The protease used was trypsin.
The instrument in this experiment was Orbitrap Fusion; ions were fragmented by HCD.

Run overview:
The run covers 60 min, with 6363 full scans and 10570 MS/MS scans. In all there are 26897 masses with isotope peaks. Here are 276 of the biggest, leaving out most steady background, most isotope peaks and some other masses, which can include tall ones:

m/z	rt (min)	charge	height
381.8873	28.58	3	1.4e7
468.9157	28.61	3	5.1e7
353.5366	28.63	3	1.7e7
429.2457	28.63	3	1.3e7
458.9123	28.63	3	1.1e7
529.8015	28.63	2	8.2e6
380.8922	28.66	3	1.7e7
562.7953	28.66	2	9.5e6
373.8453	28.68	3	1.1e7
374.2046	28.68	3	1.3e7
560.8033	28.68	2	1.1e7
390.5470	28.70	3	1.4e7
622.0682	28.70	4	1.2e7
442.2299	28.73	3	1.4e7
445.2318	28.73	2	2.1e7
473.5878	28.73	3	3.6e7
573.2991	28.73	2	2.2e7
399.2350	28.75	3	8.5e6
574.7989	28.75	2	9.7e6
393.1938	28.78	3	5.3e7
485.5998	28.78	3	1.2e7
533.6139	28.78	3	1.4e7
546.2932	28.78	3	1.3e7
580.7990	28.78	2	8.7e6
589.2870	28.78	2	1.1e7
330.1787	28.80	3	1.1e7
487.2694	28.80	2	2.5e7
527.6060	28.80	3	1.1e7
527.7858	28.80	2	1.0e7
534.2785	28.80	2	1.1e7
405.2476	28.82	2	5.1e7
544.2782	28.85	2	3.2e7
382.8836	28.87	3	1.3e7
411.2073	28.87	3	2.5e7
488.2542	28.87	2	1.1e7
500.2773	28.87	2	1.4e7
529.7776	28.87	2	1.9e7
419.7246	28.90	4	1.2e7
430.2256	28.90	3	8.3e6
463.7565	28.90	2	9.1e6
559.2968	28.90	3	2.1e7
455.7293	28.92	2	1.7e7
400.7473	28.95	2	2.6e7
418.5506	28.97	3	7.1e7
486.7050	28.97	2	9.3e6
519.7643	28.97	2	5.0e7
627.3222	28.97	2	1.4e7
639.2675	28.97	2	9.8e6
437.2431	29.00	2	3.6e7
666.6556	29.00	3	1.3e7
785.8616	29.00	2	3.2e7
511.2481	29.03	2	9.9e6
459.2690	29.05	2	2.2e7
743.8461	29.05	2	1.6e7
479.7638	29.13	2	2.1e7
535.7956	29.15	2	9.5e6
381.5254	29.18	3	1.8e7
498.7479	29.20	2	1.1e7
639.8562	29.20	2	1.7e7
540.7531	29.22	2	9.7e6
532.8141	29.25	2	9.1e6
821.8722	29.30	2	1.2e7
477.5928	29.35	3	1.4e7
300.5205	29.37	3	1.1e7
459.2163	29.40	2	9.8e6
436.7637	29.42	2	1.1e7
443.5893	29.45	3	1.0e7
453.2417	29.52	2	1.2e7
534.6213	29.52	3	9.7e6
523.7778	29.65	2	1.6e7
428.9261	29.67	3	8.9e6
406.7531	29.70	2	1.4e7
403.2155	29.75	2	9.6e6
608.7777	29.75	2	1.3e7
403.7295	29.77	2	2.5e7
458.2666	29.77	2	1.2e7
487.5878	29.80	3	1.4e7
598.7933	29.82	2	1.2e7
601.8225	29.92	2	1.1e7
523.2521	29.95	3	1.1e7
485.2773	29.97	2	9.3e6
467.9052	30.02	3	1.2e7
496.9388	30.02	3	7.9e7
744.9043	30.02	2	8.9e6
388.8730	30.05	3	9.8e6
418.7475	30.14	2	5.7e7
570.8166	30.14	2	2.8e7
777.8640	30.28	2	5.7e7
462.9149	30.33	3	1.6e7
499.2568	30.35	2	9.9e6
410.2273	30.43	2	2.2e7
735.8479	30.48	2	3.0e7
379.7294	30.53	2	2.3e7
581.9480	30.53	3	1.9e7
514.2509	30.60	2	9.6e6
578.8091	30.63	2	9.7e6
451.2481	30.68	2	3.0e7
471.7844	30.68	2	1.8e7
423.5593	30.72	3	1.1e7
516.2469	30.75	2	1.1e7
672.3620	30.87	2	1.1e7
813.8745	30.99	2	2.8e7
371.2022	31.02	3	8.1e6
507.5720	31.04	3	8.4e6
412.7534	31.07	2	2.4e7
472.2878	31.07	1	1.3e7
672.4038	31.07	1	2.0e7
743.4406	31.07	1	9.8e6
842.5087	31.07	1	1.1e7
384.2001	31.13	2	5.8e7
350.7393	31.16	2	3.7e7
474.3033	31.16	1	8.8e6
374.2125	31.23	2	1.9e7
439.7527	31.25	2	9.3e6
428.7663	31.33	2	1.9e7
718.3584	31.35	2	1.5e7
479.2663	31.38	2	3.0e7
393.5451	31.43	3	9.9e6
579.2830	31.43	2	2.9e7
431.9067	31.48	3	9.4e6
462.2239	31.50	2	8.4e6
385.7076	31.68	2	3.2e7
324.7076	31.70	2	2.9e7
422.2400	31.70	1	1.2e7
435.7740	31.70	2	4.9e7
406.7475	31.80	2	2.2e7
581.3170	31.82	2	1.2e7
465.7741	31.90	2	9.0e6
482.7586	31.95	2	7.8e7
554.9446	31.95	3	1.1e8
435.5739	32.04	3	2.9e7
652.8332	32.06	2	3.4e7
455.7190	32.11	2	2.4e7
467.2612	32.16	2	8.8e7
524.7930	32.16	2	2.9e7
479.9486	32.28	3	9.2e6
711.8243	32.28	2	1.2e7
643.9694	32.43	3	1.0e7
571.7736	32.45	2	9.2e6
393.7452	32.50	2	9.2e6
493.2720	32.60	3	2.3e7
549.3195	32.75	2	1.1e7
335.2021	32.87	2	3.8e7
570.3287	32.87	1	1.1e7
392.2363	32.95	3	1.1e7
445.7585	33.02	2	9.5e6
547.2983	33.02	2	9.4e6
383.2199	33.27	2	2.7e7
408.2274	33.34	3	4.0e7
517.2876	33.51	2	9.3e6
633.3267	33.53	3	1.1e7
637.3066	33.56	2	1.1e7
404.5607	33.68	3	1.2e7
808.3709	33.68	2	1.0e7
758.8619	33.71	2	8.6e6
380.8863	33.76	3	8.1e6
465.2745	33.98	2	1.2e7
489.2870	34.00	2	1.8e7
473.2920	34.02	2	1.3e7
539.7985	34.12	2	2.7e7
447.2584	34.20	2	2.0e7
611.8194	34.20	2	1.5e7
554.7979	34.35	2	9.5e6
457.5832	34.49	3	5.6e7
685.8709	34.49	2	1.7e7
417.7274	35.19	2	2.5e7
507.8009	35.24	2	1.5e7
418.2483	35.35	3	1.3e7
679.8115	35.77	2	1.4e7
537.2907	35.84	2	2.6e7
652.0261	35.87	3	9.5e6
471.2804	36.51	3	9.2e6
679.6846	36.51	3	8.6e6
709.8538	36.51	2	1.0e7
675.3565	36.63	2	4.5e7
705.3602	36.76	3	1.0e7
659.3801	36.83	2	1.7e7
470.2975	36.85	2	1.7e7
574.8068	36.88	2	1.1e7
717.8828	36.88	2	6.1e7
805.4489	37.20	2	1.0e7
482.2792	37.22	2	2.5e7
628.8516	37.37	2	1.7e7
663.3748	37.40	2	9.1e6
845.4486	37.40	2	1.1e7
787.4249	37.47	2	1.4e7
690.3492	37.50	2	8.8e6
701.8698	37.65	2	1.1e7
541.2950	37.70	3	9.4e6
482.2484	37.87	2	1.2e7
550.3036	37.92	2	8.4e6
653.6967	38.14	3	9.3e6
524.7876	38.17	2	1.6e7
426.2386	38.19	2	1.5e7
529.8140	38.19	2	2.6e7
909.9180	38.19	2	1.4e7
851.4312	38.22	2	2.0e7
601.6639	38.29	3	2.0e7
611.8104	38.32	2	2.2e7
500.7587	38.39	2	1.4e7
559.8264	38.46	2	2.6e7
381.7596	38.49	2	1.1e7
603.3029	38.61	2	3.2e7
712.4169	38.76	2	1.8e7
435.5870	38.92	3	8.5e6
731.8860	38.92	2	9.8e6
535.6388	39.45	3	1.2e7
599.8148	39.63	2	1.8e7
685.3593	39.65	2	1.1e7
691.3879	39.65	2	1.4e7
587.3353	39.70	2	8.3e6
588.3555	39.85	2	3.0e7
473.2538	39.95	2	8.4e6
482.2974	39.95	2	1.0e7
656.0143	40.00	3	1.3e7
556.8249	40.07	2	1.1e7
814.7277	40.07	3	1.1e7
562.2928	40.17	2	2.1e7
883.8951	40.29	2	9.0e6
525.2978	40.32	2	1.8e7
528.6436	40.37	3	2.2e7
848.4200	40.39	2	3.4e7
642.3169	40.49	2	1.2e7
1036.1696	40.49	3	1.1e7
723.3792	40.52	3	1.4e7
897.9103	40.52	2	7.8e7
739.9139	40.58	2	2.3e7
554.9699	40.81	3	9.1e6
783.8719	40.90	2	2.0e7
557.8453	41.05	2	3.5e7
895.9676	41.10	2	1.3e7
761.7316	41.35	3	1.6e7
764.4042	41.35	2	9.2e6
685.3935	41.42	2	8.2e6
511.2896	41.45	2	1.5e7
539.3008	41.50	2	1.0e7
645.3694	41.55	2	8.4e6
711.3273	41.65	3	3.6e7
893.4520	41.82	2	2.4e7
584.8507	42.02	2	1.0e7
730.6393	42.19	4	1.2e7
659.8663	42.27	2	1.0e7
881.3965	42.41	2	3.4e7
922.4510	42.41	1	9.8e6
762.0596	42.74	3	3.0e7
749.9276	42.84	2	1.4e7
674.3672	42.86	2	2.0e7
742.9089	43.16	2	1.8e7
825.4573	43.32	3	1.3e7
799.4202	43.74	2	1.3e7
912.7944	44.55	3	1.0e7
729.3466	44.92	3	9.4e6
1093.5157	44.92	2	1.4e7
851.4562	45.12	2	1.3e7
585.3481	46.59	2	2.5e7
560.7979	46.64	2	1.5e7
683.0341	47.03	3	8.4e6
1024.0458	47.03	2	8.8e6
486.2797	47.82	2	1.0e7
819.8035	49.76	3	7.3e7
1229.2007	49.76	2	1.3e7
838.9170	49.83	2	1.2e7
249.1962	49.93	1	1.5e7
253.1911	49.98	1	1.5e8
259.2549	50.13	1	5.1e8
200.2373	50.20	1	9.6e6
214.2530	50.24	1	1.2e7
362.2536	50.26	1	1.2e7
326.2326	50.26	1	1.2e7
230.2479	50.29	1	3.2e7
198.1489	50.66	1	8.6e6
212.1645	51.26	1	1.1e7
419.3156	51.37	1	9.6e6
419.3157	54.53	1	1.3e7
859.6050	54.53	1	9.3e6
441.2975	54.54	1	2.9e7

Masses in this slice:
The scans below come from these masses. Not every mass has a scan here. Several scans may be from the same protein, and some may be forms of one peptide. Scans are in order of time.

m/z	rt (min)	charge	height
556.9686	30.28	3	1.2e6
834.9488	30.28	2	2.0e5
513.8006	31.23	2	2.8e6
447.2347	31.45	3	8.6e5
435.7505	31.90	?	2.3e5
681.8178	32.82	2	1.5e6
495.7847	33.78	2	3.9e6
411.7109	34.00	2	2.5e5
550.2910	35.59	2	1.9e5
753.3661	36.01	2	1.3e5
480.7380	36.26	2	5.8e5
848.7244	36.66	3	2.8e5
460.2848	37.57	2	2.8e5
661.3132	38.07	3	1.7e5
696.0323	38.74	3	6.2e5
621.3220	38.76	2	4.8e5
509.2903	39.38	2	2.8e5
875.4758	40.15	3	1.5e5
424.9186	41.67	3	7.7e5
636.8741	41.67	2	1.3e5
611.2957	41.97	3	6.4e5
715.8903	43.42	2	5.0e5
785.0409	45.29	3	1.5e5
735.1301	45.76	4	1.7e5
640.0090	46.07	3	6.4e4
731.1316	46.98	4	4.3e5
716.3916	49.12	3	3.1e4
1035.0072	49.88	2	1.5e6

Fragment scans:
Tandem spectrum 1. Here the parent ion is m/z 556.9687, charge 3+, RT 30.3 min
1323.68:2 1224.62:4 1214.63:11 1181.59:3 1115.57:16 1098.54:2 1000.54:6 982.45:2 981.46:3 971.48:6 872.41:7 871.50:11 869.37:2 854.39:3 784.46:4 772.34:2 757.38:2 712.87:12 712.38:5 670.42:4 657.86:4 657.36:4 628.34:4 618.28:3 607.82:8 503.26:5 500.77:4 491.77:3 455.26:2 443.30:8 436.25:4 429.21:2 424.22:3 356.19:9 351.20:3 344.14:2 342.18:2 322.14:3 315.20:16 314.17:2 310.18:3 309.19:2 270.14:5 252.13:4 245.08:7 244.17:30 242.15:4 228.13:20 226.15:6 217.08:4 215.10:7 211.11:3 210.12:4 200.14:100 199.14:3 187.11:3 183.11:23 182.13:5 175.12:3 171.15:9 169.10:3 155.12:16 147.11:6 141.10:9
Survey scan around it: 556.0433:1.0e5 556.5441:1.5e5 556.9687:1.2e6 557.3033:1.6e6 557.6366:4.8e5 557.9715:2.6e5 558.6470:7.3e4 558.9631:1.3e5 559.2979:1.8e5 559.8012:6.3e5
Ranking:
* NIQVVDESNNLKAPK	very strong, 99%
Peak annotations: 147.11 = y1 | 244.17 = y2 | 315.20 = y3 | 443.30 = y4 | 670.42 = y6 | 784.46 = y7 | 871.50 = y8 | 436.25 = y8++ | 1000.54 = y9 | 500.77 = y9++ | 1115.57 = y10 | 1214.63 = y11 | 607.82 = y11++ | 657.36 = y12++ | 228.13 = b2 | 356.19 = b3 | 455.26 = b4 | 226.15 = y2-H2O | 491.77 = y9-H2O++ | 1098.54 = y10-NH3 | 712.38 = y13-H2O++ | 712.87 = y13-NH3++ | 210.12 = b2-H2O | 211.11 = b2-NH3 | 981.46 = b9-H2O | 982.45 = b9-NH3 | 200.14 = a2 | 141.10 = int AP-CO | 169.10 = int AP | 171.15 = int VV-CO | 187.11 = int VD-CO | 199.14 = int VV | 215.10 = int VD | 217.08 = int ES | 242.15 = int IQ | 245.08 = int DE | 314.17 = int VVD | 342.18 = int NNL | 344.14 = int VDE | 429.21 = int SNNL | 657.86 = y12++ isotope

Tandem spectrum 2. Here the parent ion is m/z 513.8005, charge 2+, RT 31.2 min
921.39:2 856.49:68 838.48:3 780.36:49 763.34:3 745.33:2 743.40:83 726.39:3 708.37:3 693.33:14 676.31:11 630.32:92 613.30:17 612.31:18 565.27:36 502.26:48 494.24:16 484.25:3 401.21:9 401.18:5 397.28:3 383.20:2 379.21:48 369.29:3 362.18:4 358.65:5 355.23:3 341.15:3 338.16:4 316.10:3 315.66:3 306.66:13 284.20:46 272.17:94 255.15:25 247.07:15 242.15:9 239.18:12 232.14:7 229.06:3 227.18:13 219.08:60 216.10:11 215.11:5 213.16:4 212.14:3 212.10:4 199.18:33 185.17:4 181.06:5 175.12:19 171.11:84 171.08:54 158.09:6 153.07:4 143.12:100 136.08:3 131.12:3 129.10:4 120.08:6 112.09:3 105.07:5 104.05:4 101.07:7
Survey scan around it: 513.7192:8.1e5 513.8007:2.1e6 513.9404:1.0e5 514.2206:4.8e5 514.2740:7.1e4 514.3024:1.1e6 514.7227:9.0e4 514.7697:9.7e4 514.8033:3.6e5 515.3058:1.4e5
Ranking:
* AVLLQTEPR	very strong, 99%
Peak annotations: 175.12 = y1 | 272.17 = y2 | 401.21 = y3 | 502.26 = y4 | 630.32 = y5 | 315.66 = y5++ | 743.40 = y6 | 856.49 = y7 | 171.11 = b2 | 284.20 = b3 | 397.28 = b4 | 158.09 = y1-NH3 | 255.15 = y2-NH3 | 383.20 = y3-H2O | 484.25 = y4-H2O | 612.31 = y5-H2O | 613.30 = y5-NH3 | 306.66 = y5-H2O++ | 726.39 = y6-NH3 | 838.48 = y7-H2O | 143.12 = a2 | 369.29 = a4 | 185.17 = int VL-CO | 199.18 = int LL-CO | 213.16 = int VL | 227.18 = int LL | 242.15 = int LQ | 355.23 = int LLQ | 101.07 = immonium Q | 112.09 = immonium R-NH3

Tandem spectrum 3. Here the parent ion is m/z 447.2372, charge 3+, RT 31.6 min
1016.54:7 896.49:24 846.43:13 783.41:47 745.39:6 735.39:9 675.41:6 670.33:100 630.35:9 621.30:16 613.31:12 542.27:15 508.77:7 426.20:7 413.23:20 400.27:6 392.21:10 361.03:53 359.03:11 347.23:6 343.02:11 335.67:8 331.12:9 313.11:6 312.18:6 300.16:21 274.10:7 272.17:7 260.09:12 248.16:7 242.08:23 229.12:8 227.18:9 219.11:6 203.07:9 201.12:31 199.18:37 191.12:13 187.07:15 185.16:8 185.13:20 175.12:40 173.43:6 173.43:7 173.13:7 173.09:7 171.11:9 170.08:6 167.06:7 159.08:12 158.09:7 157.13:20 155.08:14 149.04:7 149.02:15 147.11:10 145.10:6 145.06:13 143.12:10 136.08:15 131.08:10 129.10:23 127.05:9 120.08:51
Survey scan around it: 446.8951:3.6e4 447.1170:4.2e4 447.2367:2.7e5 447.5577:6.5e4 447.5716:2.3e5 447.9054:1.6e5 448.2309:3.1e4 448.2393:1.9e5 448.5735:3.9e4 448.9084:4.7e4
Ranking:
* GSDAILLGAETHR	very strong, 99%
Peak annotations: 175.12 = y1 | 312.18 = y2 | 413.23 = y3 | 542.27 = y4 | 613.31 = y5 | 670.33 = y6 | 335.67 = y6++ | 783.41 = y7 | 392.21 = y7++ | 896.49 = y8 | 145.06 = b2 | 260.09 = b3 | 331.12 = b4 | 158.09 = y1-NH3 | 127.05 = b2-H2O | 242.08 = b3-H2O | 313.11 = b4-H2O | 426.20 = b5-H2O | 274.10 = int SDA | 300.16 = int DAI

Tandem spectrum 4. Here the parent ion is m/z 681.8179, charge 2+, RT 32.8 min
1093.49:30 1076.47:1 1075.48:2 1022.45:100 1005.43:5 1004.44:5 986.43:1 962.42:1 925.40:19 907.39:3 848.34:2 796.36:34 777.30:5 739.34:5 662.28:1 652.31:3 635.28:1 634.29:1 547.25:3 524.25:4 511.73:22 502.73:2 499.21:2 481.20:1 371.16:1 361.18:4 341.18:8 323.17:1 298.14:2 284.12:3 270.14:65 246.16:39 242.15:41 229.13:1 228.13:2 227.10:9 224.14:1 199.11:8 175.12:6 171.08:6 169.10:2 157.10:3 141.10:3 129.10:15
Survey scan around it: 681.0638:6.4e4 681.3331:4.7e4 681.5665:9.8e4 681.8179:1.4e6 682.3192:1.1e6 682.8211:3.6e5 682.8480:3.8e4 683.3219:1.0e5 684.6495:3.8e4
Ranking:
* (ac)-AGVAPEGSQYDAR	very strong, 99%
Peak annotations: 175.12 = y1 | 246.16 = y2 | 361.18 = y3 | 524.25 = y4 | 652.31 = y5 | 739.34 = y6 | 796.36 = y7 | 925.40 = y8 | 1022.45 = y9 | 511.73 = y9++ | 1093.49 = y10 | 547.25 = y10++ | 171.08 = b2 | 270.14 = b3 | 341.18 = b4 | 229.13 = y2-NH3 | 635.28 = y5-NH3 | 907.39 = y8-H2O | 1004.44 = y9-H2O | 1005.43 = y9-NH3 | 502.73 = y9-H2O++ | 1075.48 = y10-H2O | 1076.47 = y10-NH3 | 323.17 = b4-H2O | 242.15 = a3 | 129.10 = int GV-CO | 141.10 = int AP-CO | 157.10 = int GV | 169.10 = int AP | 199.11 = int PE-CO | 227.10 = int PE | 228.13 = int GVA | 284.12 = int PEG | 298.14 = int APE | 371.16 = int PEGS | 499.21 = int PEGSQ | 662.28 = int PEGSQY

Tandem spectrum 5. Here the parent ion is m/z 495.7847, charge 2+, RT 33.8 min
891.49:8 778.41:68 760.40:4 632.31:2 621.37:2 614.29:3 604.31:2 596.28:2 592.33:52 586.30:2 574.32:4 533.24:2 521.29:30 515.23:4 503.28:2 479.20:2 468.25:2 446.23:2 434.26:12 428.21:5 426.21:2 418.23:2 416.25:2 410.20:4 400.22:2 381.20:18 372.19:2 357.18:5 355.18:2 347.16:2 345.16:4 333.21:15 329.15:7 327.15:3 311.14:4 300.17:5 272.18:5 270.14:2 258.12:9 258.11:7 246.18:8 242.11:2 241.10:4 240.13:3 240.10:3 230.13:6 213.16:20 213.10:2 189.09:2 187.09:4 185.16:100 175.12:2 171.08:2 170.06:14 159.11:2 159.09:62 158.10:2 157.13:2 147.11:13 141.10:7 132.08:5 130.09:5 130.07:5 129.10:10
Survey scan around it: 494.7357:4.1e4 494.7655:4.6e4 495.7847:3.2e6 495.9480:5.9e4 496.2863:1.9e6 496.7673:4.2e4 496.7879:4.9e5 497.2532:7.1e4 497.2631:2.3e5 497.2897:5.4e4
Ranking:
* VLWASTSVK	very strong, 99%
Peak annotations: 147.11 = y1 | 246.18 = y2 | 333.21 = y3 | 434.26 = y4 | 521.29 = y5 | 592.33 = y6 | 778.41 = y7 | 891.49 = y8 | 213.16 = b2 | 129.10 = y1-H2O | 130.09 = y1-NH3 | 416.25 = y4-H2O | 503.28 = y5-H2O | 574.32 = y6-H2O | 760.40 = y7-H2O | 381.20 = y7-NH3++ | 185.16 = a2 | 171.08 = int ST-H2O | 189.09 = int ST | 230.13 = int WA-CO | 258.12 = int WA | 272.18 = int LW-CO | 300.17 = int LW | 327.15 = int WAS-H2O | 345.16 = int WAS | 347.16 = int ASTS | 159.09 = immonium W

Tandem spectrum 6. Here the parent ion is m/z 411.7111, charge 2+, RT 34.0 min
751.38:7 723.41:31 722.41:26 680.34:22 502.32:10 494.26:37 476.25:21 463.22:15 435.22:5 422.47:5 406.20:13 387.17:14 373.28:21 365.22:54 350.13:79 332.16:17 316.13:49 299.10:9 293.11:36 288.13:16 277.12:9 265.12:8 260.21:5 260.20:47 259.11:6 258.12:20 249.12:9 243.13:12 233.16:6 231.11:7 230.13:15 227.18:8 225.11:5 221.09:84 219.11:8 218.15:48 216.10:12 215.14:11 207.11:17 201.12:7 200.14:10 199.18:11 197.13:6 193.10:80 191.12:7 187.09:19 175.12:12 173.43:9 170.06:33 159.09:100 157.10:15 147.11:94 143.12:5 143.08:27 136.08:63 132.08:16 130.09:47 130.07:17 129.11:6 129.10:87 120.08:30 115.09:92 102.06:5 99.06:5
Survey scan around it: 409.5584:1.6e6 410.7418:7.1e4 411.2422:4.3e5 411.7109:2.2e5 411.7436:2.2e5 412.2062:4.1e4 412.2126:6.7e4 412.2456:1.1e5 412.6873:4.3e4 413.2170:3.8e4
Ranking:
* AAWEFAK	very strong, 99%
Peak annotations: 147.11 = y1 | 218.15 = y2 | 365.22 = y3 | 494.26 = y4 | 680.34 = y5 | 751.38 = y6 | 143.08 = b2 | 129.10 = y1-H2O | 130.09 = y1-NH3 | 200.14 = y2-H2O | 201.12 = y2-NH3 | 476.25 = y4-H2O | 332.16 = y5-NH3++ | 115.09 = a2 | 387.17 = int AWE | 102.06 = immonium E | 120.08 = immonium F | 159.09 = immonium W

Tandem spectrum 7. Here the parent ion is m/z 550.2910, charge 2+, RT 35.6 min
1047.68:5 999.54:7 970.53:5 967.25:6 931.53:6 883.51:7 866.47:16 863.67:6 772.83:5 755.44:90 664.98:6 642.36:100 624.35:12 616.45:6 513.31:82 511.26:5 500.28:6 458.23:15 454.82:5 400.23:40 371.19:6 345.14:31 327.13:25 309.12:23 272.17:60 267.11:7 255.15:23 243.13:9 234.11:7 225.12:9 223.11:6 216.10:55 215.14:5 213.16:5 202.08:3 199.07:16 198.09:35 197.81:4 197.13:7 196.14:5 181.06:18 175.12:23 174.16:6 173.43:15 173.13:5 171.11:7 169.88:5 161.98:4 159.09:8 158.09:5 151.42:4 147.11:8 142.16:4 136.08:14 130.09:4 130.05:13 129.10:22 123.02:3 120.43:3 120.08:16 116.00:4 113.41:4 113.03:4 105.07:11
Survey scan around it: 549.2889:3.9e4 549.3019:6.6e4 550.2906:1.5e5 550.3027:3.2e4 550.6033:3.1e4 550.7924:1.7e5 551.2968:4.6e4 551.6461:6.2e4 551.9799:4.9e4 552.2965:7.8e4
Ranking:
* (ac)-SSQLEIQPR	very strong, 99%
Peak annotations: 175.12 = y1 | 272.17 = y2 | 400.23 = y3 | 513.31 = y4 | 642.36 = y5 | 755.44 = y6 | 883.51 = y7 | 970.53 = y8 | 130.05 = b1 | 345.14 = b3 | 458.23 = b4 | 158.09 = y1-NH3 | 255.15 = y2-NH3 | 624.35 = y5-H2O | 866.47 = y7-NH3 | 199.07 = b2-H2O | 327.13 = b3-H2O | 198.09 = int SQ-H2O | 215.14 = int LE-CO | 216.10 = int SQ | 225.12 = int LE-H2O | 243.13 = int LE | 371.19 = int QLE

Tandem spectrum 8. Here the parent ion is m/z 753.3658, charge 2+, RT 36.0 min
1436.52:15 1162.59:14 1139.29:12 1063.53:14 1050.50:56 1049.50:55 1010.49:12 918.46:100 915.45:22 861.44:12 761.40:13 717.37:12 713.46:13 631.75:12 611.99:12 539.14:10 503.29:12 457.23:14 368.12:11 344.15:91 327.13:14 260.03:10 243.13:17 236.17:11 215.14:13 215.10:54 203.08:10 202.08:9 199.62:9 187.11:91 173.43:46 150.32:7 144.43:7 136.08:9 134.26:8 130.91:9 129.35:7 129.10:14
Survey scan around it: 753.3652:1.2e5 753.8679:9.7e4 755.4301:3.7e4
Ranking:
* DVELMGTQEQISR	very strong, 99%
Peak annotations: 503.29 = y4 | 861.44 = y7 | 918.46 = y8 | 1049.50 = y9 | 1162.59 = y10 | 215.10 = b2 | 344.15 = b3 | 457.23 = b4 | 187.11 = a2 | 215.14 = int EL-CO | 243.13 = int EL | 1050.50 = y9 isotope

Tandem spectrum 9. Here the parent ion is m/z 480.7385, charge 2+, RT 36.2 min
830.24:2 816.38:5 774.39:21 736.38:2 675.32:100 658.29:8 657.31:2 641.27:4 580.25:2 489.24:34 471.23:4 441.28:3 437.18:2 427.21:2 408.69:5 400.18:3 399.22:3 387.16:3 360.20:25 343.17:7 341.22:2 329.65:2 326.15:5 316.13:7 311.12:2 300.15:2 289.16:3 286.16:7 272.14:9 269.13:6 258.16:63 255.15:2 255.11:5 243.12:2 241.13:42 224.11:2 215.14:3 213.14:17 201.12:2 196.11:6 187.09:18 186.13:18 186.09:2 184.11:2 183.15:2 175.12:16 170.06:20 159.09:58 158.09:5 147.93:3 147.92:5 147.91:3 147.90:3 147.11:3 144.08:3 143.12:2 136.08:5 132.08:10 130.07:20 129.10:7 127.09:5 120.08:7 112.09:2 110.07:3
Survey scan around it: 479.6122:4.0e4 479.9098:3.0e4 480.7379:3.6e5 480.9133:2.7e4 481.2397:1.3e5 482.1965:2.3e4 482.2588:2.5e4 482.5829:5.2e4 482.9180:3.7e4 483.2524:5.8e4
Ranking:
* WVWEANR	very strong, 99%
Peak annotations: 175.12 = y1 | 289.16 = y2 | 360.20 = y3 | 489.24 = y4 | 675.32 = y5 | 774.39 = y6 | 286.16 = b2 | 158.09 = y1-NH3 | 272.14 = y2-NH3 | 343.17 = y3-NH3 | 471.23 = y4-H2O | 657.31 = y5-H2O | 658.29 = y5-NH3 | 329.65 = y5-NH3++ | 258.16 = a2 | 186.09 = int AN | 316.13 = int WE | 387.16 = int WEA | 112.09 = immonium R-NH3 | 159.09 = immonium W

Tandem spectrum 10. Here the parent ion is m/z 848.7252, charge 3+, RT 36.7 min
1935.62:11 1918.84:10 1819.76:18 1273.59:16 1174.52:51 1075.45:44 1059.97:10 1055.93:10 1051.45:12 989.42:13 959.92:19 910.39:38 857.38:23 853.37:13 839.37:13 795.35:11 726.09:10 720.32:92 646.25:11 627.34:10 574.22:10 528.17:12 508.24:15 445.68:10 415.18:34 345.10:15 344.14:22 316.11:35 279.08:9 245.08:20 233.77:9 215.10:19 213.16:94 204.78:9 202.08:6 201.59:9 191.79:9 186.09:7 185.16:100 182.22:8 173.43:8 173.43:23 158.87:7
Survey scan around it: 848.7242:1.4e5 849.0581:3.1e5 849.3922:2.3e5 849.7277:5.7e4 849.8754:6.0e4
Ranking:
* LVVDEAVNDDNSVVSMHPDTMEK	strong, 90%
Peak annotations: 508.24 = y4 | 720.32 = y6 | 857.38 = y7 | 1075.45 = y9 | 1174.52 = y10 | 1273.59 = y11 | 795.35 = y14++ | 213.16 = b2 | 627.34 = b6 | 839.37 = y7-H2O | 185.16 = a2 | 215.10 = int VD | 245.08 = int DE | 316.11 = int DEA | 344.14 = int VDE | 345.10 = int NDD | 415.18 = int VDEA | 574.22 = int PDTME

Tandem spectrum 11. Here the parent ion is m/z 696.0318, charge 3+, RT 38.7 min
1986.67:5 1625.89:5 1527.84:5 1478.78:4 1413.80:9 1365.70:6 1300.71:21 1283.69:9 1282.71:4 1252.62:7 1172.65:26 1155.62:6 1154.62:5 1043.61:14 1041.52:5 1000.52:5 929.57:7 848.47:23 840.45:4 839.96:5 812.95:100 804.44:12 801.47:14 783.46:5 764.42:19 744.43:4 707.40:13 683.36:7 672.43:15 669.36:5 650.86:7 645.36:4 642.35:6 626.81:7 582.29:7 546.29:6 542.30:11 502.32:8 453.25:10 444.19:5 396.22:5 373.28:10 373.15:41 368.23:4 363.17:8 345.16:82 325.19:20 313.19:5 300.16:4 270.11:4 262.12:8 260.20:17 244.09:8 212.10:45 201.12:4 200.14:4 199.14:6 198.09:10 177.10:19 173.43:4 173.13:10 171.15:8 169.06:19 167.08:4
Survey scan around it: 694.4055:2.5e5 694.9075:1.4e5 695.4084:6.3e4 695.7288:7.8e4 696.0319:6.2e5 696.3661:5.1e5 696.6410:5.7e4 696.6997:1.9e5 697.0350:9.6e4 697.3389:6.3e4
Ranking:
* EGGFAPNIQENKEGLELLK	very strong, 99%
Peak annotations: 260.20 = y2 | 373.28 = y3 | 502.32 = y4 | 672.43 = y6 | 801.47 = y7 | 929.57 = y8 | 1043.61 = y9 | 1172.65 = y10 | 1300.71 = y11 | 650.86 = y11++ | 1413.80 = y12 | 707.40 = y12++ | 1527.84 = y13 | 764.42 = y13++ | 812.95 = y14++ | 848.47 = y15++ | 244.09 = b3 | 783.46 = y7-H2O | 1155.62 = y10-NH3 | 1282.71 = y11-H2O | 1283.69 = y11-NH3 | 642.35 = y11-NH3++ | 804.44 = y14-NH3++ | 839.96 = y15-NH3++ | 169.06 = b2-H2O | 373.15 = b4-H2O | 444.19 = b5-H2O | 212.10 = int PN | 262.12 = int GGF | 300.16 = int EGL | 325.19 = int PNI | 396.22 = int APNI | 453.25 = int PNIQ | 582.29 = int PNIQE

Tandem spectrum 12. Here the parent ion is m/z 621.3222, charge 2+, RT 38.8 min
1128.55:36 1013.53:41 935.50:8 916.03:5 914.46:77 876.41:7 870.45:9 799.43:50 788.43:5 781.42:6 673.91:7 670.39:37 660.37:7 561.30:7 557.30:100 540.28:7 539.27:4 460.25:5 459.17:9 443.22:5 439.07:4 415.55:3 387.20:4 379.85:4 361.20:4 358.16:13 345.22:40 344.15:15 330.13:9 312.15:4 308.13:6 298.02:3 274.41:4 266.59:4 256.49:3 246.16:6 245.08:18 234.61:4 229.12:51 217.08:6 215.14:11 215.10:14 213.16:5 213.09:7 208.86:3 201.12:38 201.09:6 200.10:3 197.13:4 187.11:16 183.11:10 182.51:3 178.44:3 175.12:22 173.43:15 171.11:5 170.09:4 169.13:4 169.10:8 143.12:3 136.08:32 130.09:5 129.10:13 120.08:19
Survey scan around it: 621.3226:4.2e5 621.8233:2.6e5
Ranking:
* IDVDELPDVAR	very strong, 99%
Peak annotations: 175.12 = y1 | 246.16 = y2 | 345.22 = y3 | 460.25 = y4 | 557.30 = y5 | 670.39 = y6 | 799.43 = y7 | 914.46 = y8 | 1013.53 = y9 | 1128.55 = y10 | 229.12 = b2 | 443.22 = b4 | 540.28 = y5-NH3 | 781.42 = y7-H2O | 201.12 = a2 | 143.12 = int VA-CO | 171.11 = int VA | 187.11 = int DV-CO | 213.09 = int PD | 215.10 = int DV | 217.08 = int DE-CO | 245.08 = int DE | 312.15 = int PDV | 330.13 = int DVD | 344.15 = int VDE | 358.16 = int DEL | 459.17 = int DVDE

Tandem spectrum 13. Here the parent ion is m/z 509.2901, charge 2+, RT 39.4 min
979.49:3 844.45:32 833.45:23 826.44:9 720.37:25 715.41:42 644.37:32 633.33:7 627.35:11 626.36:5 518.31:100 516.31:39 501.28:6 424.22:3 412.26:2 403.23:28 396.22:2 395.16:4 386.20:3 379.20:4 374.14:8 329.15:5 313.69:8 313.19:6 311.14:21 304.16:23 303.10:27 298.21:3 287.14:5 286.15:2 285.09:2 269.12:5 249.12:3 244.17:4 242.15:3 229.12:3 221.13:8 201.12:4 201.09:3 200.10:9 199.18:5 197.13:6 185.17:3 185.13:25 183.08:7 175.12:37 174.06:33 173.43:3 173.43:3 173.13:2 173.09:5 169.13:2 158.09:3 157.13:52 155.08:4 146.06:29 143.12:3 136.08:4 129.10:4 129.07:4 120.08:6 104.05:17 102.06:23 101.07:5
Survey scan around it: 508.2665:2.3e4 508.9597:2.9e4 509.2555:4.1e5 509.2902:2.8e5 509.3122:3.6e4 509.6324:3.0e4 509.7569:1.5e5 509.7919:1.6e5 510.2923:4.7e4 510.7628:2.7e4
Ranking:
* ALLSDPVFR	very strong, 99%
Peak annotations: 175.12 = y1 | 518.31 = y4 | 633.33 = y5 | 720.37 = y6 | 833.45 = y7 | 185.13 = b2 | 298.21 = b3 | 158.09 = y1-NH3 | 501.28 = y4-NH3 | 157.13 = a2 | 120.08 = immonium F

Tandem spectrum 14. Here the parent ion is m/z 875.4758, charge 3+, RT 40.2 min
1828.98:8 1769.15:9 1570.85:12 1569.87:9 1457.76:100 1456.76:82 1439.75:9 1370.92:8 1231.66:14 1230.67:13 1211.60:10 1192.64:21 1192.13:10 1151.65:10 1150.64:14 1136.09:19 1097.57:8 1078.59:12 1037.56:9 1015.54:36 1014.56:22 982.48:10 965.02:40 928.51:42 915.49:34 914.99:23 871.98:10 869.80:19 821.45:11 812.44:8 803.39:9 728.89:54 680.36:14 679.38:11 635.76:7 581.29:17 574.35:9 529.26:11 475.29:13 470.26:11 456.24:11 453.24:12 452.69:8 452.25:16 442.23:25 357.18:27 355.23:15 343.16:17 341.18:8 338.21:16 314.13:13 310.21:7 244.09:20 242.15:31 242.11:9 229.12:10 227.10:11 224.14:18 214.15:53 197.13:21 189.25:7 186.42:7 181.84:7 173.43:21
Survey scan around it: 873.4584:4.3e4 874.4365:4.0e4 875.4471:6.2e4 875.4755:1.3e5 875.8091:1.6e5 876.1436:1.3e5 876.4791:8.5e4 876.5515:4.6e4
Ranking:
* QLIDQVVSTALPESKSPEQVSAAVK	weak, 60%
* QIIDQVVSTALPESKSPEQVSAAVK	weak, 40%
The sequence fits with Ile and with Leu.
Peak annotations, assuming the first: 475.29 = y5 | 574.35 = y6 | 928.51 = y9 | 1015.54 = y10 | 1230.67 = y12 | 680.36 = y13++ | 1456.76 = y14 | 728.89 = y14++ | 1828.98 = y18 | 914.99 = y18++ | 1192.13 = y23++ | 242.15 = b2 | 355.23 = b3 | 470.26 = b4 | 456.24 = y9-NH3++ | 1439.75 = y14-NH3 | 812.44 = y16-NH3++ | 224.14 = b2-H2O | 338.21 = b3-NH3 | 452.25 = b4-H2O | 453.24 = b4-NH3 | 581.29 = b5-NH3 | 679.38 = b6-H2O | 1037.56 = b10-H2O | 1150.64 = b11-H2O | 214.15 = a2 | 869.80 = prec-NH3+++ | 227.10 = int PE | 229.12 = int ID | 244.09 = int DQ | 314.13 = int PES | 343.16 = int DQV | 357.18 = int IDQ | 442.23 = int DQVV | 529.26 = int PESKS | 915.49 = y18++ isotope | 1231.66 = y12 isotope | 1457.76 = y14 isotope

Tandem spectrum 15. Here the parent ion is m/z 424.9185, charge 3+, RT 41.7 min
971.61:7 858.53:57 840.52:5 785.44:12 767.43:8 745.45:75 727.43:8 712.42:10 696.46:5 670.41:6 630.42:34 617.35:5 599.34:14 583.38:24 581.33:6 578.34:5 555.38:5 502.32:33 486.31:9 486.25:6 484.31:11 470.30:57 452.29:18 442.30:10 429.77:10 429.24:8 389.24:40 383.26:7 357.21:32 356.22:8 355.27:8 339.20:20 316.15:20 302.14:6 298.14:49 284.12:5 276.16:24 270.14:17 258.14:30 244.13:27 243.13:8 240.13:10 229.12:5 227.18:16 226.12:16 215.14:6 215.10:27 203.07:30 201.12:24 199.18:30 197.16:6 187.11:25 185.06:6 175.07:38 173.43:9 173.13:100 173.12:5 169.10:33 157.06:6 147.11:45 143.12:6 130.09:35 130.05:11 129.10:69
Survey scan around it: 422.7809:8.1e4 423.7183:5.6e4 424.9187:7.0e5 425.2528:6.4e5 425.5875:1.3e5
Ranking:
* VDSLIDKLLEK	very strong, 99%
Peak annotations: 147.11 = y1 | 276.16 = y2 | 389.24 = y3 | 502.32 = y4 | 630.42 = y5 | 745.45 = y6 | 858.53 = y7 | 429.77 = y7++ | 971.61 = y8 | 486.31 = y8++ | 215.10 = b2 | 302.14 = b3 | 129.10 = y1-H2O | 130.09 = y1-NH3 | 258.14 = y2-H2O | 484.31 = y4-H2O | 727.43 = y6-H2O | 840.52 = y7-H2O | 578.34 = y10-H2O++ | 284.12 = b3-H2O | 187.11 = a2 | 298.14 = int DSL-H2O | 316.15 = int DSL | 355.27 = int KLL | 356.22 = int LLE | 357.21 = int IDK | 429.24 = int DSLI | 470.30 = int LIDK

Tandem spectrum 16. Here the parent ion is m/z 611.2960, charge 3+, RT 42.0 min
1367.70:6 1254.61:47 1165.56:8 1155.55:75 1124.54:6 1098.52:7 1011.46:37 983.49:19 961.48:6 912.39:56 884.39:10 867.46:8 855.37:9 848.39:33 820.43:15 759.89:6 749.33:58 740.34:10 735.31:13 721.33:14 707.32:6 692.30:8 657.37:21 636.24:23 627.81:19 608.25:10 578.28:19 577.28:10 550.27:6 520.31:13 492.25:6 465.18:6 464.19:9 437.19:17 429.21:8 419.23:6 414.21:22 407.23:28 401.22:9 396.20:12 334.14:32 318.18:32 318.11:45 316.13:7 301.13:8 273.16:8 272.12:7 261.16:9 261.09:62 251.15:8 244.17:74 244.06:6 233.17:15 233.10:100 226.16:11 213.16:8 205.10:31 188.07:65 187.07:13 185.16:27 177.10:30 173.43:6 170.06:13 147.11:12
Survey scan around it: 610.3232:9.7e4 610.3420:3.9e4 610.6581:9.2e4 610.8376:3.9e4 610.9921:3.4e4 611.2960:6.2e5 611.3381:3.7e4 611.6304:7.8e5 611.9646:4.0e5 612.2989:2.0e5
Ranking:
* MEGFLVGDYYHLYPK	very strong, 99%
Peak annotations: 147.11 = y1 | 244.17 = y2 | 407.23 = y3 | 520.31 = y4 | 657.37 = y5 | 820.43 = y6 | 983.49 = y7 | 492.25 = y7++ | 1098.52 = y8 | 1155.55 = y9 | 578.28 = y9++ | 1254.61 = y10 | 627.81 = y10++ | 1367.70 = y11 | 261.09 = b2 | 318.11 = b3 | 465.18 = b4 | 226.16 = y2-H2O | 233.10 = a2 | 437.19 = a4 | 177.10 = int GF-CO | 185.16 = int LV-CO | 187.07 = int EG | 205.10 = int GF | 213.16 = int LV | 233.17 = int FL-CO | 251.15 = int HL | 261.16 = int FL | 272.12 = int VGD | 301.13 = int YH | 316.13 = int EGF-H2O | 318.18 = int GFL | 334.14 = int EGF | 414.21 = int YHL | 464.19 = int YYH | 577.28 = int YYHL

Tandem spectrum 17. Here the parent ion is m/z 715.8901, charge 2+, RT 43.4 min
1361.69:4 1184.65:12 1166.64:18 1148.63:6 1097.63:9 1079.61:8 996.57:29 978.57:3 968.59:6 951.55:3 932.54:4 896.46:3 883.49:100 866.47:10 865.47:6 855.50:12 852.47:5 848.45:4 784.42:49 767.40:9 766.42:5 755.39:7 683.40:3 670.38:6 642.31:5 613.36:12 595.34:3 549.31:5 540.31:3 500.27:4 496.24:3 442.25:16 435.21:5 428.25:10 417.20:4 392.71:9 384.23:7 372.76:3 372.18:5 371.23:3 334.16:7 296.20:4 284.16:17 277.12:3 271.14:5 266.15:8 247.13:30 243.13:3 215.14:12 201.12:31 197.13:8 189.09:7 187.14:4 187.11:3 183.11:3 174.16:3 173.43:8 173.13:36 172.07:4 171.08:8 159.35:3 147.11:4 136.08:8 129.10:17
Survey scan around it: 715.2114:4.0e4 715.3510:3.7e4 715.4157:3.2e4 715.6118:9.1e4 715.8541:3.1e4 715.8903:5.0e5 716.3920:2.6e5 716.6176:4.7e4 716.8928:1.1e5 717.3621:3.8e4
Ranking:
* KLEELGNVLTSLD	very strong, 99%
Peak annotations: 247.13 = y2 | 334.16 = y3 | 435.21 = y4 | 371.23 = b3 | 500.27 = b4 | 613.36 = b5 | 670.38 = b6 | 784.42 = b7 | 392.71 = b7++ | 883.49 = b8 | 442.25 = b8++ | 996.57 = b9 | 1097.63 = b10 | 549.31 = b10++ | 1184.65 = b11 | 417.20 = y4-H2O | 595.34 = b5-H2O | 766.42 = b7-H2O | 767.40 = b7-NH3 | 865.47 = b8-H2O | 866.47 = b8-NH3 | 978.57 = b9-H2O | 1079.61 = b10-H2O | 540.31 = b10-H2O++ | 1166.64 = b11-H2O | 855.50 = a8 | 171.08 = int TS-H2O | 172.07 = int GN | 173.13 = int SL-CO | 183.11 = int SL-H2O | 187.14 = int LT-CO | 189.09 = int TS | 197.13 = int LT-H2O | 201.12 = int SL | 215.14 = int LT | 243.13 = int LE | 271.14 = int GNV | 372.18 = int LEE | 384.23 = int LGNV | 428.25 = int NVLT

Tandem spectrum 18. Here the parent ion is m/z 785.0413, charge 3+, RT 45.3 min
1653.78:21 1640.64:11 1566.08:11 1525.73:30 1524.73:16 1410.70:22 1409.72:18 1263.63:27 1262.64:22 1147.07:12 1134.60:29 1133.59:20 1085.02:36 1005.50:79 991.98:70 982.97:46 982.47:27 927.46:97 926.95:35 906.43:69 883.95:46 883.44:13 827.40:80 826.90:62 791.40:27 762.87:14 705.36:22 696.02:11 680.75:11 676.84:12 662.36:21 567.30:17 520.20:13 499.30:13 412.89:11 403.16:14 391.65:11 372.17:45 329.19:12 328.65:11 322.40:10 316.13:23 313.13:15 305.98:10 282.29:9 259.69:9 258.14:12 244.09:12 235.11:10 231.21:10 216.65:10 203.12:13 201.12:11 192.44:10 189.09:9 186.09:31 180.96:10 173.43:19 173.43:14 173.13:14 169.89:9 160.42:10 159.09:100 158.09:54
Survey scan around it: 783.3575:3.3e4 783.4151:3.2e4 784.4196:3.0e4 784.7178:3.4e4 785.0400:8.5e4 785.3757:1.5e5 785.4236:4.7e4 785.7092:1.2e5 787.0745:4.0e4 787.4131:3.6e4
Ranking:
* NAWESIGADFEKVDEYGLGPR	very strong, 99%
Peak annotations: 329.19 = y3 | 499.30 = y5 | 662.36 = y6 | 791.40 = y7 | 906.43 = y8 | 1005.50 = y9 | 1133.59 = y10 | 567.30 = y10++ | 1262.64 = y11 | 1409.72 = y12 | 705.36 = y12++ | 1524.73 = y13 | 762.87 = y13++ | 826.90 = y15++ | 883.44 = y16++ | 926.95 = y17++ | 186.09 = b2 | 372.17 = b3 | 982.47 = y18-H2O++ | 982.97 = y18-NH3++ | 158.09 = a2 | 173.13 = int SI-CO | 201.12 = int SI | 244.09 = int GAD | 258.14 = int EK | 316.13 = int WE | 403.16 = int WES | 159.09 = immonium W | 827.40 = y15++ isotope | 1263.63 = y11 isotope

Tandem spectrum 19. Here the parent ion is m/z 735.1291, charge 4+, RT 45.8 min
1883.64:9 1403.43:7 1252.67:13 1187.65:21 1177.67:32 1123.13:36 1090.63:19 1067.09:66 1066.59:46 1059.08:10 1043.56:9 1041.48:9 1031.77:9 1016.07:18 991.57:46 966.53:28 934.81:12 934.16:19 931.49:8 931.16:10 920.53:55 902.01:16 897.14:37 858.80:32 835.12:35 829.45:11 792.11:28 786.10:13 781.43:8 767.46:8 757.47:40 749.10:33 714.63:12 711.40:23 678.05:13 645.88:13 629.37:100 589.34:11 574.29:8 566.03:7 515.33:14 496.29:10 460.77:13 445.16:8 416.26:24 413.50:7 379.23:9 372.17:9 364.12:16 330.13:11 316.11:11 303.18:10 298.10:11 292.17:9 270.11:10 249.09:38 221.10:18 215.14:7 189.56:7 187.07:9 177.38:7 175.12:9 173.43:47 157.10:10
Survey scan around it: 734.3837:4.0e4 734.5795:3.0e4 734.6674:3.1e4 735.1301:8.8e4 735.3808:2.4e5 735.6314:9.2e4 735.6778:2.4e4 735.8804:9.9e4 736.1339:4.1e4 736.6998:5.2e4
Ranking:
* M(ox)TDAEELTVEERNLLSVAYKNVIGAR	very strong, 99%
Peak annotations: 175.12 = y1 | 303.18 = y3 | 416.26 = y4 | 515.33 = y5 | 629.37 = y6 | 757.47 = y7 | 379.23 = y7++ | 920.53 = y8 | 460.77 = y8++ | 991.57 = y9 | 496.29 = y9++ | 1090.63 = y10 | 1177.67 = y11 | 589.34 = y11++ | 645.88 = y12++ | 902.01 = y16++ | 966.53 = y17++ | 1016.07 = y18++ | 1066.59 = y19++ | 711.40 = y19+++ | 1123.13 = y20++ | 749.10 = y20+++ | 1187.65 = y21++ | 792.11 = y21+++ | 835.12 = y22+++ | 858.80 = y23+++ | 897.14 = y24+++ | 249.09 = b2 | 364.12 = b3 | 221.10 = a2 | 187.07 = int DA | 215.14 = int LT | 292.17 = int YK | 298.10 = int DAE-H2O | 316.11 = int DAE | 330.13 = int AEE | 372.17 = int EEL | 445.16 = int DAEE | 1067.09 = y19++ isotope

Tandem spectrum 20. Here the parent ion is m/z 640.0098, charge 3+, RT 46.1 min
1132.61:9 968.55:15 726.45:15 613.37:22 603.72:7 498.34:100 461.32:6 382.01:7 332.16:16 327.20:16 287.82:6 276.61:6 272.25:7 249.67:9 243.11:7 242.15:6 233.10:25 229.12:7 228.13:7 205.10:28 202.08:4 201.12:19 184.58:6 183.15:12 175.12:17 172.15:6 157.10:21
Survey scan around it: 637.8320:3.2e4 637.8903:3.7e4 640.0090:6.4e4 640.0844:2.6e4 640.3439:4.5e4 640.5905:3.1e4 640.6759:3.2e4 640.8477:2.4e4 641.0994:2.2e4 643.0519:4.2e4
Ranking:
* TMVINVEYNQLDPLLR	strong, 90%
Peak annotations: 175.12 = y1 | 498.34 = y4 | 249.67 = y4++ | 613.37 = y5 | 726.45 = y6 | 968.55 = y8 | 233.10 = b2 | 332.16 = b3 | 205.10 = a2 | 201.12 = int VE-CO | 228.13 = int IN | 229.12 = int VE | 242.15 = int QL | 243.11 = int NQ | 327.20 = int VIN

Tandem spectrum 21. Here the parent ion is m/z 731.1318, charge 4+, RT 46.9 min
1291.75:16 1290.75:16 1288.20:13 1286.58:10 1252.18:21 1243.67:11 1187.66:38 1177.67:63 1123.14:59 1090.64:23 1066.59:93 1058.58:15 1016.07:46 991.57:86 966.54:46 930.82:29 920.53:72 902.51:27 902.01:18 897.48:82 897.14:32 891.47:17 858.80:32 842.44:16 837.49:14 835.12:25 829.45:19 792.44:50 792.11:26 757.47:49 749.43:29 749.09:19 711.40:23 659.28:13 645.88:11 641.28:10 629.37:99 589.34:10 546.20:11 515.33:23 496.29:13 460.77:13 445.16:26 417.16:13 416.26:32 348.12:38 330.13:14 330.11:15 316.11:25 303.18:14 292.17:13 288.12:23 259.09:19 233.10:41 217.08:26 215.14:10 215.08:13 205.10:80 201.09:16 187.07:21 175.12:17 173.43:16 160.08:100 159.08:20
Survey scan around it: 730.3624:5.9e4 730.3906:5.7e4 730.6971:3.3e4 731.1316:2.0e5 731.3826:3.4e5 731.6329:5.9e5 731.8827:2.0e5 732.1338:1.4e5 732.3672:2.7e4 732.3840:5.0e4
Against scan 19, this peptide measures about 15.99 Da lighter. The peaks in common include that scan's y19+++, y20++, y20+++, y21++, y21+++, y22+++, y23+++ and y24+++. Shifted by that mass: that scan's b2 to 233.10, b3 to 348.12.
Ranking:
* MTDAEELTVEERNLLSVAYKNVIGAR	very strong, 99%
Peak annotations: 175.12 = y1 | 303.18 = y3 | 416.26 = y4 | 515.33 = y5 | 629.37 = y6 | 757.47 = y7 | 920.53 = y8 | 460.77 = y8++ | 991.57 = y9 | 496.29 = y9++ | 1090.64 = y10 | 1177.67 = y11 | 589.34 = y11++ | 1290.75 = y12 | 645.88 = y12++ | 837.49 = y15++ | 902.01 = y16++ | 966.54 = y17++ | 1016.07 = y18++ | 1066.59 = y19++ | 711.40 = y19+++ | 1123.14 = y20++ | 749.09 = y20+++ | 1187.66 = y21++ | 792.11 = y21+++ | 1252.18 = y22++ | 835.12 = y22+++ | 858.80 = y23+++ | 897.14 = y24+++ | 930.82 = y25+++ | 233.10 = b2 | 348.12 = b3 | 1243.67 = y22-NH3++ | 215.08 = b2-H2O | 330.11 = b3-H2O | 205.10 = a2 | 159.08 = int DA-CO | 187.07 = int DA | 201.09 = int AE | 215.14 = int LT | 217.08 = int TD | 259.09 = int EE | 288.12 = int TDA | 292.17 = int YK | 316.11 = int DAE | 330.13 = int AEE | 417.16 = int TDAE | 445.16 = int DAEE | 749.43 = y20+++ isotope | 792.44 = y21+++ isotope | 897.48 = y24+++ isotope | 902.51 = y16++ isotope | 1291.75 = y12 isotope

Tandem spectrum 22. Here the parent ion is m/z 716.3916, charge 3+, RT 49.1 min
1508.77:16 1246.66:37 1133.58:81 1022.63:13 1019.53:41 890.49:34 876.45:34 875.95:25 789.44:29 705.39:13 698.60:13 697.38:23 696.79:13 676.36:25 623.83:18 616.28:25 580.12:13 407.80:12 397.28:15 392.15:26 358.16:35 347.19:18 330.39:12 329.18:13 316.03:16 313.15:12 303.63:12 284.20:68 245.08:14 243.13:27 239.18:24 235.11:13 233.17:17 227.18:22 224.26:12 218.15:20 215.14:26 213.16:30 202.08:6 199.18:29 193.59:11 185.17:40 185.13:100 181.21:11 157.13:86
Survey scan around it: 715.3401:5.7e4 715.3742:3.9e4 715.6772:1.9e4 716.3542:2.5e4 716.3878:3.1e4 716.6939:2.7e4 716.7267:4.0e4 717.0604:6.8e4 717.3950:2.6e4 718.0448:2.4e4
Ranking:
* ALVLLEDFLNETLSNKEAK	very strong, 99%
Peak annotations: 218.15 = y2 | 347.19 = y3 | 676.36 = y6 | 789.44 = y7 | 890.49 = y8 | 1019.53 = y9 | 1133.58 = y10 | 1246.66 = y11 | 623.83 = y11++ | 697.38 = y12++ | 1508.77 = y13 | 875.95 = y15++ | 185.13 = b2 | 284.20 = b3 | 397.28 = b4 | 329.18 = y3-H2O | 157.13 = a2 | 185.17 = int LV-CO | 199.18 = int LL-CO | 213.16 = int LV | 215.14 = int TL | 227.18 = int LL | 243.13 = int LE | 245.08 = int ED | 358.16 = int LED | 392.15 = int EDF | 876.45 = y15++ isotope

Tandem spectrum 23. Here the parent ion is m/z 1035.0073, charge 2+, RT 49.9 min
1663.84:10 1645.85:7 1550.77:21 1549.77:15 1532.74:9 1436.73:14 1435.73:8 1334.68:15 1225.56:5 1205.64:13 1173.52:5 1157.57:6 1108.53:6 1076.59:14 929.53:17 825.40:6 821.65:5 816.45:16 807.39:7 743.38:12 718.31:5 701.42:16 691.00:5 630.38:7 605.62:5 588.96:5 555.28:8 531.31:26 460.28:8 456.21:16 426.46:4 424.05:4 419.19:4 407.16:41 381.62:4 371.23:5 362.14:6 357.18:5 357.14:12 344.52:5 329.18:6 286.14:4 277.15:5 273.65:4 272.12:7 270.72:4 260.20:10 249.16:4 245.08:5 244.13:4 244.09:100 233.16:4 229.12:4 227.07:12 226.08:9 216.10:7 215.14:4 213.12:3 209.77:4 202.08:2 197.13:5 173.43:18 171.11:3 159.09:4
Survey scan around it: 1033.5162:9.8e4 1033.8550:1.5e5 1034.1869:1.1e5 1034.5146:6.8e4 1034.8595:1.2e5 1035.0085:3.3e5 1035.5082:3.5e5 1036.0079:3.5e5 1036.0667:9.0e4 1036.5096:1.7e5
Ranking:
* DQYLNTEEFIDAVAAELK	very strong, 99%
Peak annotations: 260.20 = y2 | 460.28 = y4 | 531.31 = y5 | 630.38 = y6 | 701.42 = y7 | 816.45 = y8 | 929.53 = y9 | 1076.59 = y10 | 1205.64 = y11 | 1334.68 = y12 | 1435.73 = y13 | 1549.77 = y14 | 244.09 = b2 | 407.16 = b3 | 371.23 = y3-H2O | 1532.74 = y14-NH3 | 1645.85 = y15-NH3 | 226.08 = b2-H2O | 227.07 = b2-NH3 | 216.10 = a2 | 171.11 = int AV | 229.12 = int ID | 249.16 = int YL-CO | 272.12 = int AAE | 277.15 = int YL | 286.14 = int DAV | 329.18 = int LNT | 357.18 = int DAVA | 1436.73 = y13 isotope | 1550.77 = y14 isotope

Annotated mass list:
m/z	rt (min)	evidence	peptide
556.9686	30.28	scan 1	NIQVVDESNNLKAPK
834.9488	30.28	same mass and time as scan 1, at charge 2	NIQVVDESNNLKAPK
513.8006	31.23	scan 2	AVLLQTEPR
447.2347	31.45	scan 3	GSDAILLGAETHR
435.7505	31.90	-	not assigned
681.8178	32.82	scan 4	(ac)-AGVAPEGSQYDAR
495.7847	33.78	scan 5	VLWASTSVK
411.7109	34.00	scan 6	AAWEFAK
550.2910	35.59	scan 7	(ac)-SSQLEIQPR
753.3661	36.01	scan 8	DVELMGTQEQISR
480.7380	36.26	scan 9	WVWEANR
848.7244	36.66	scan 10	LVVDEAVNDDNSVVSMHPDTMEK
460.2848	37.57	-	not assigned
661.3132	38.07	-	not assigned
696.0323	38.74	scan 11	EGGFAPNIQENKEGLELLK
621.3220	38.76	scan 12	IDVDELPDVAR
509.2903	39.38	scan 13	ALLSDPVFR
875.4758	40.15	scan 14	QLIDQVVSTALPESKSPEQVSAAVK (I or L uncertain)
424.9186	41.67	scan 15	VDSLIDKLLEK
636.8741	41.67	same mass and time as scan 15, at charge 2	VDSLIDKLLEK
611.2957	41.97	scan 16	MEGFLVGDYYHLYPK
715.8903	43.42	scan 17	KLEELGNVLTSLD
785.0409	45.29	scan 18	NAWESIGADFEKVDEYGLGPR
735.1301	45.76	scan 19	M(ox)TDAEELTVEERNLLSVAYKNVIGAR
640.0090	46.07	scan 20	TMVINVEYNQLDPLLR
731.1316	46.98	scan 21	MTDAEELTVEERNLLSVAYKNVIGAR
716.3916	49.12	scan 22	ALVLLEDFLNETLSNKEAK
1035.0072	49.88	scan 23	DQYLNTEEFIDAVAAELK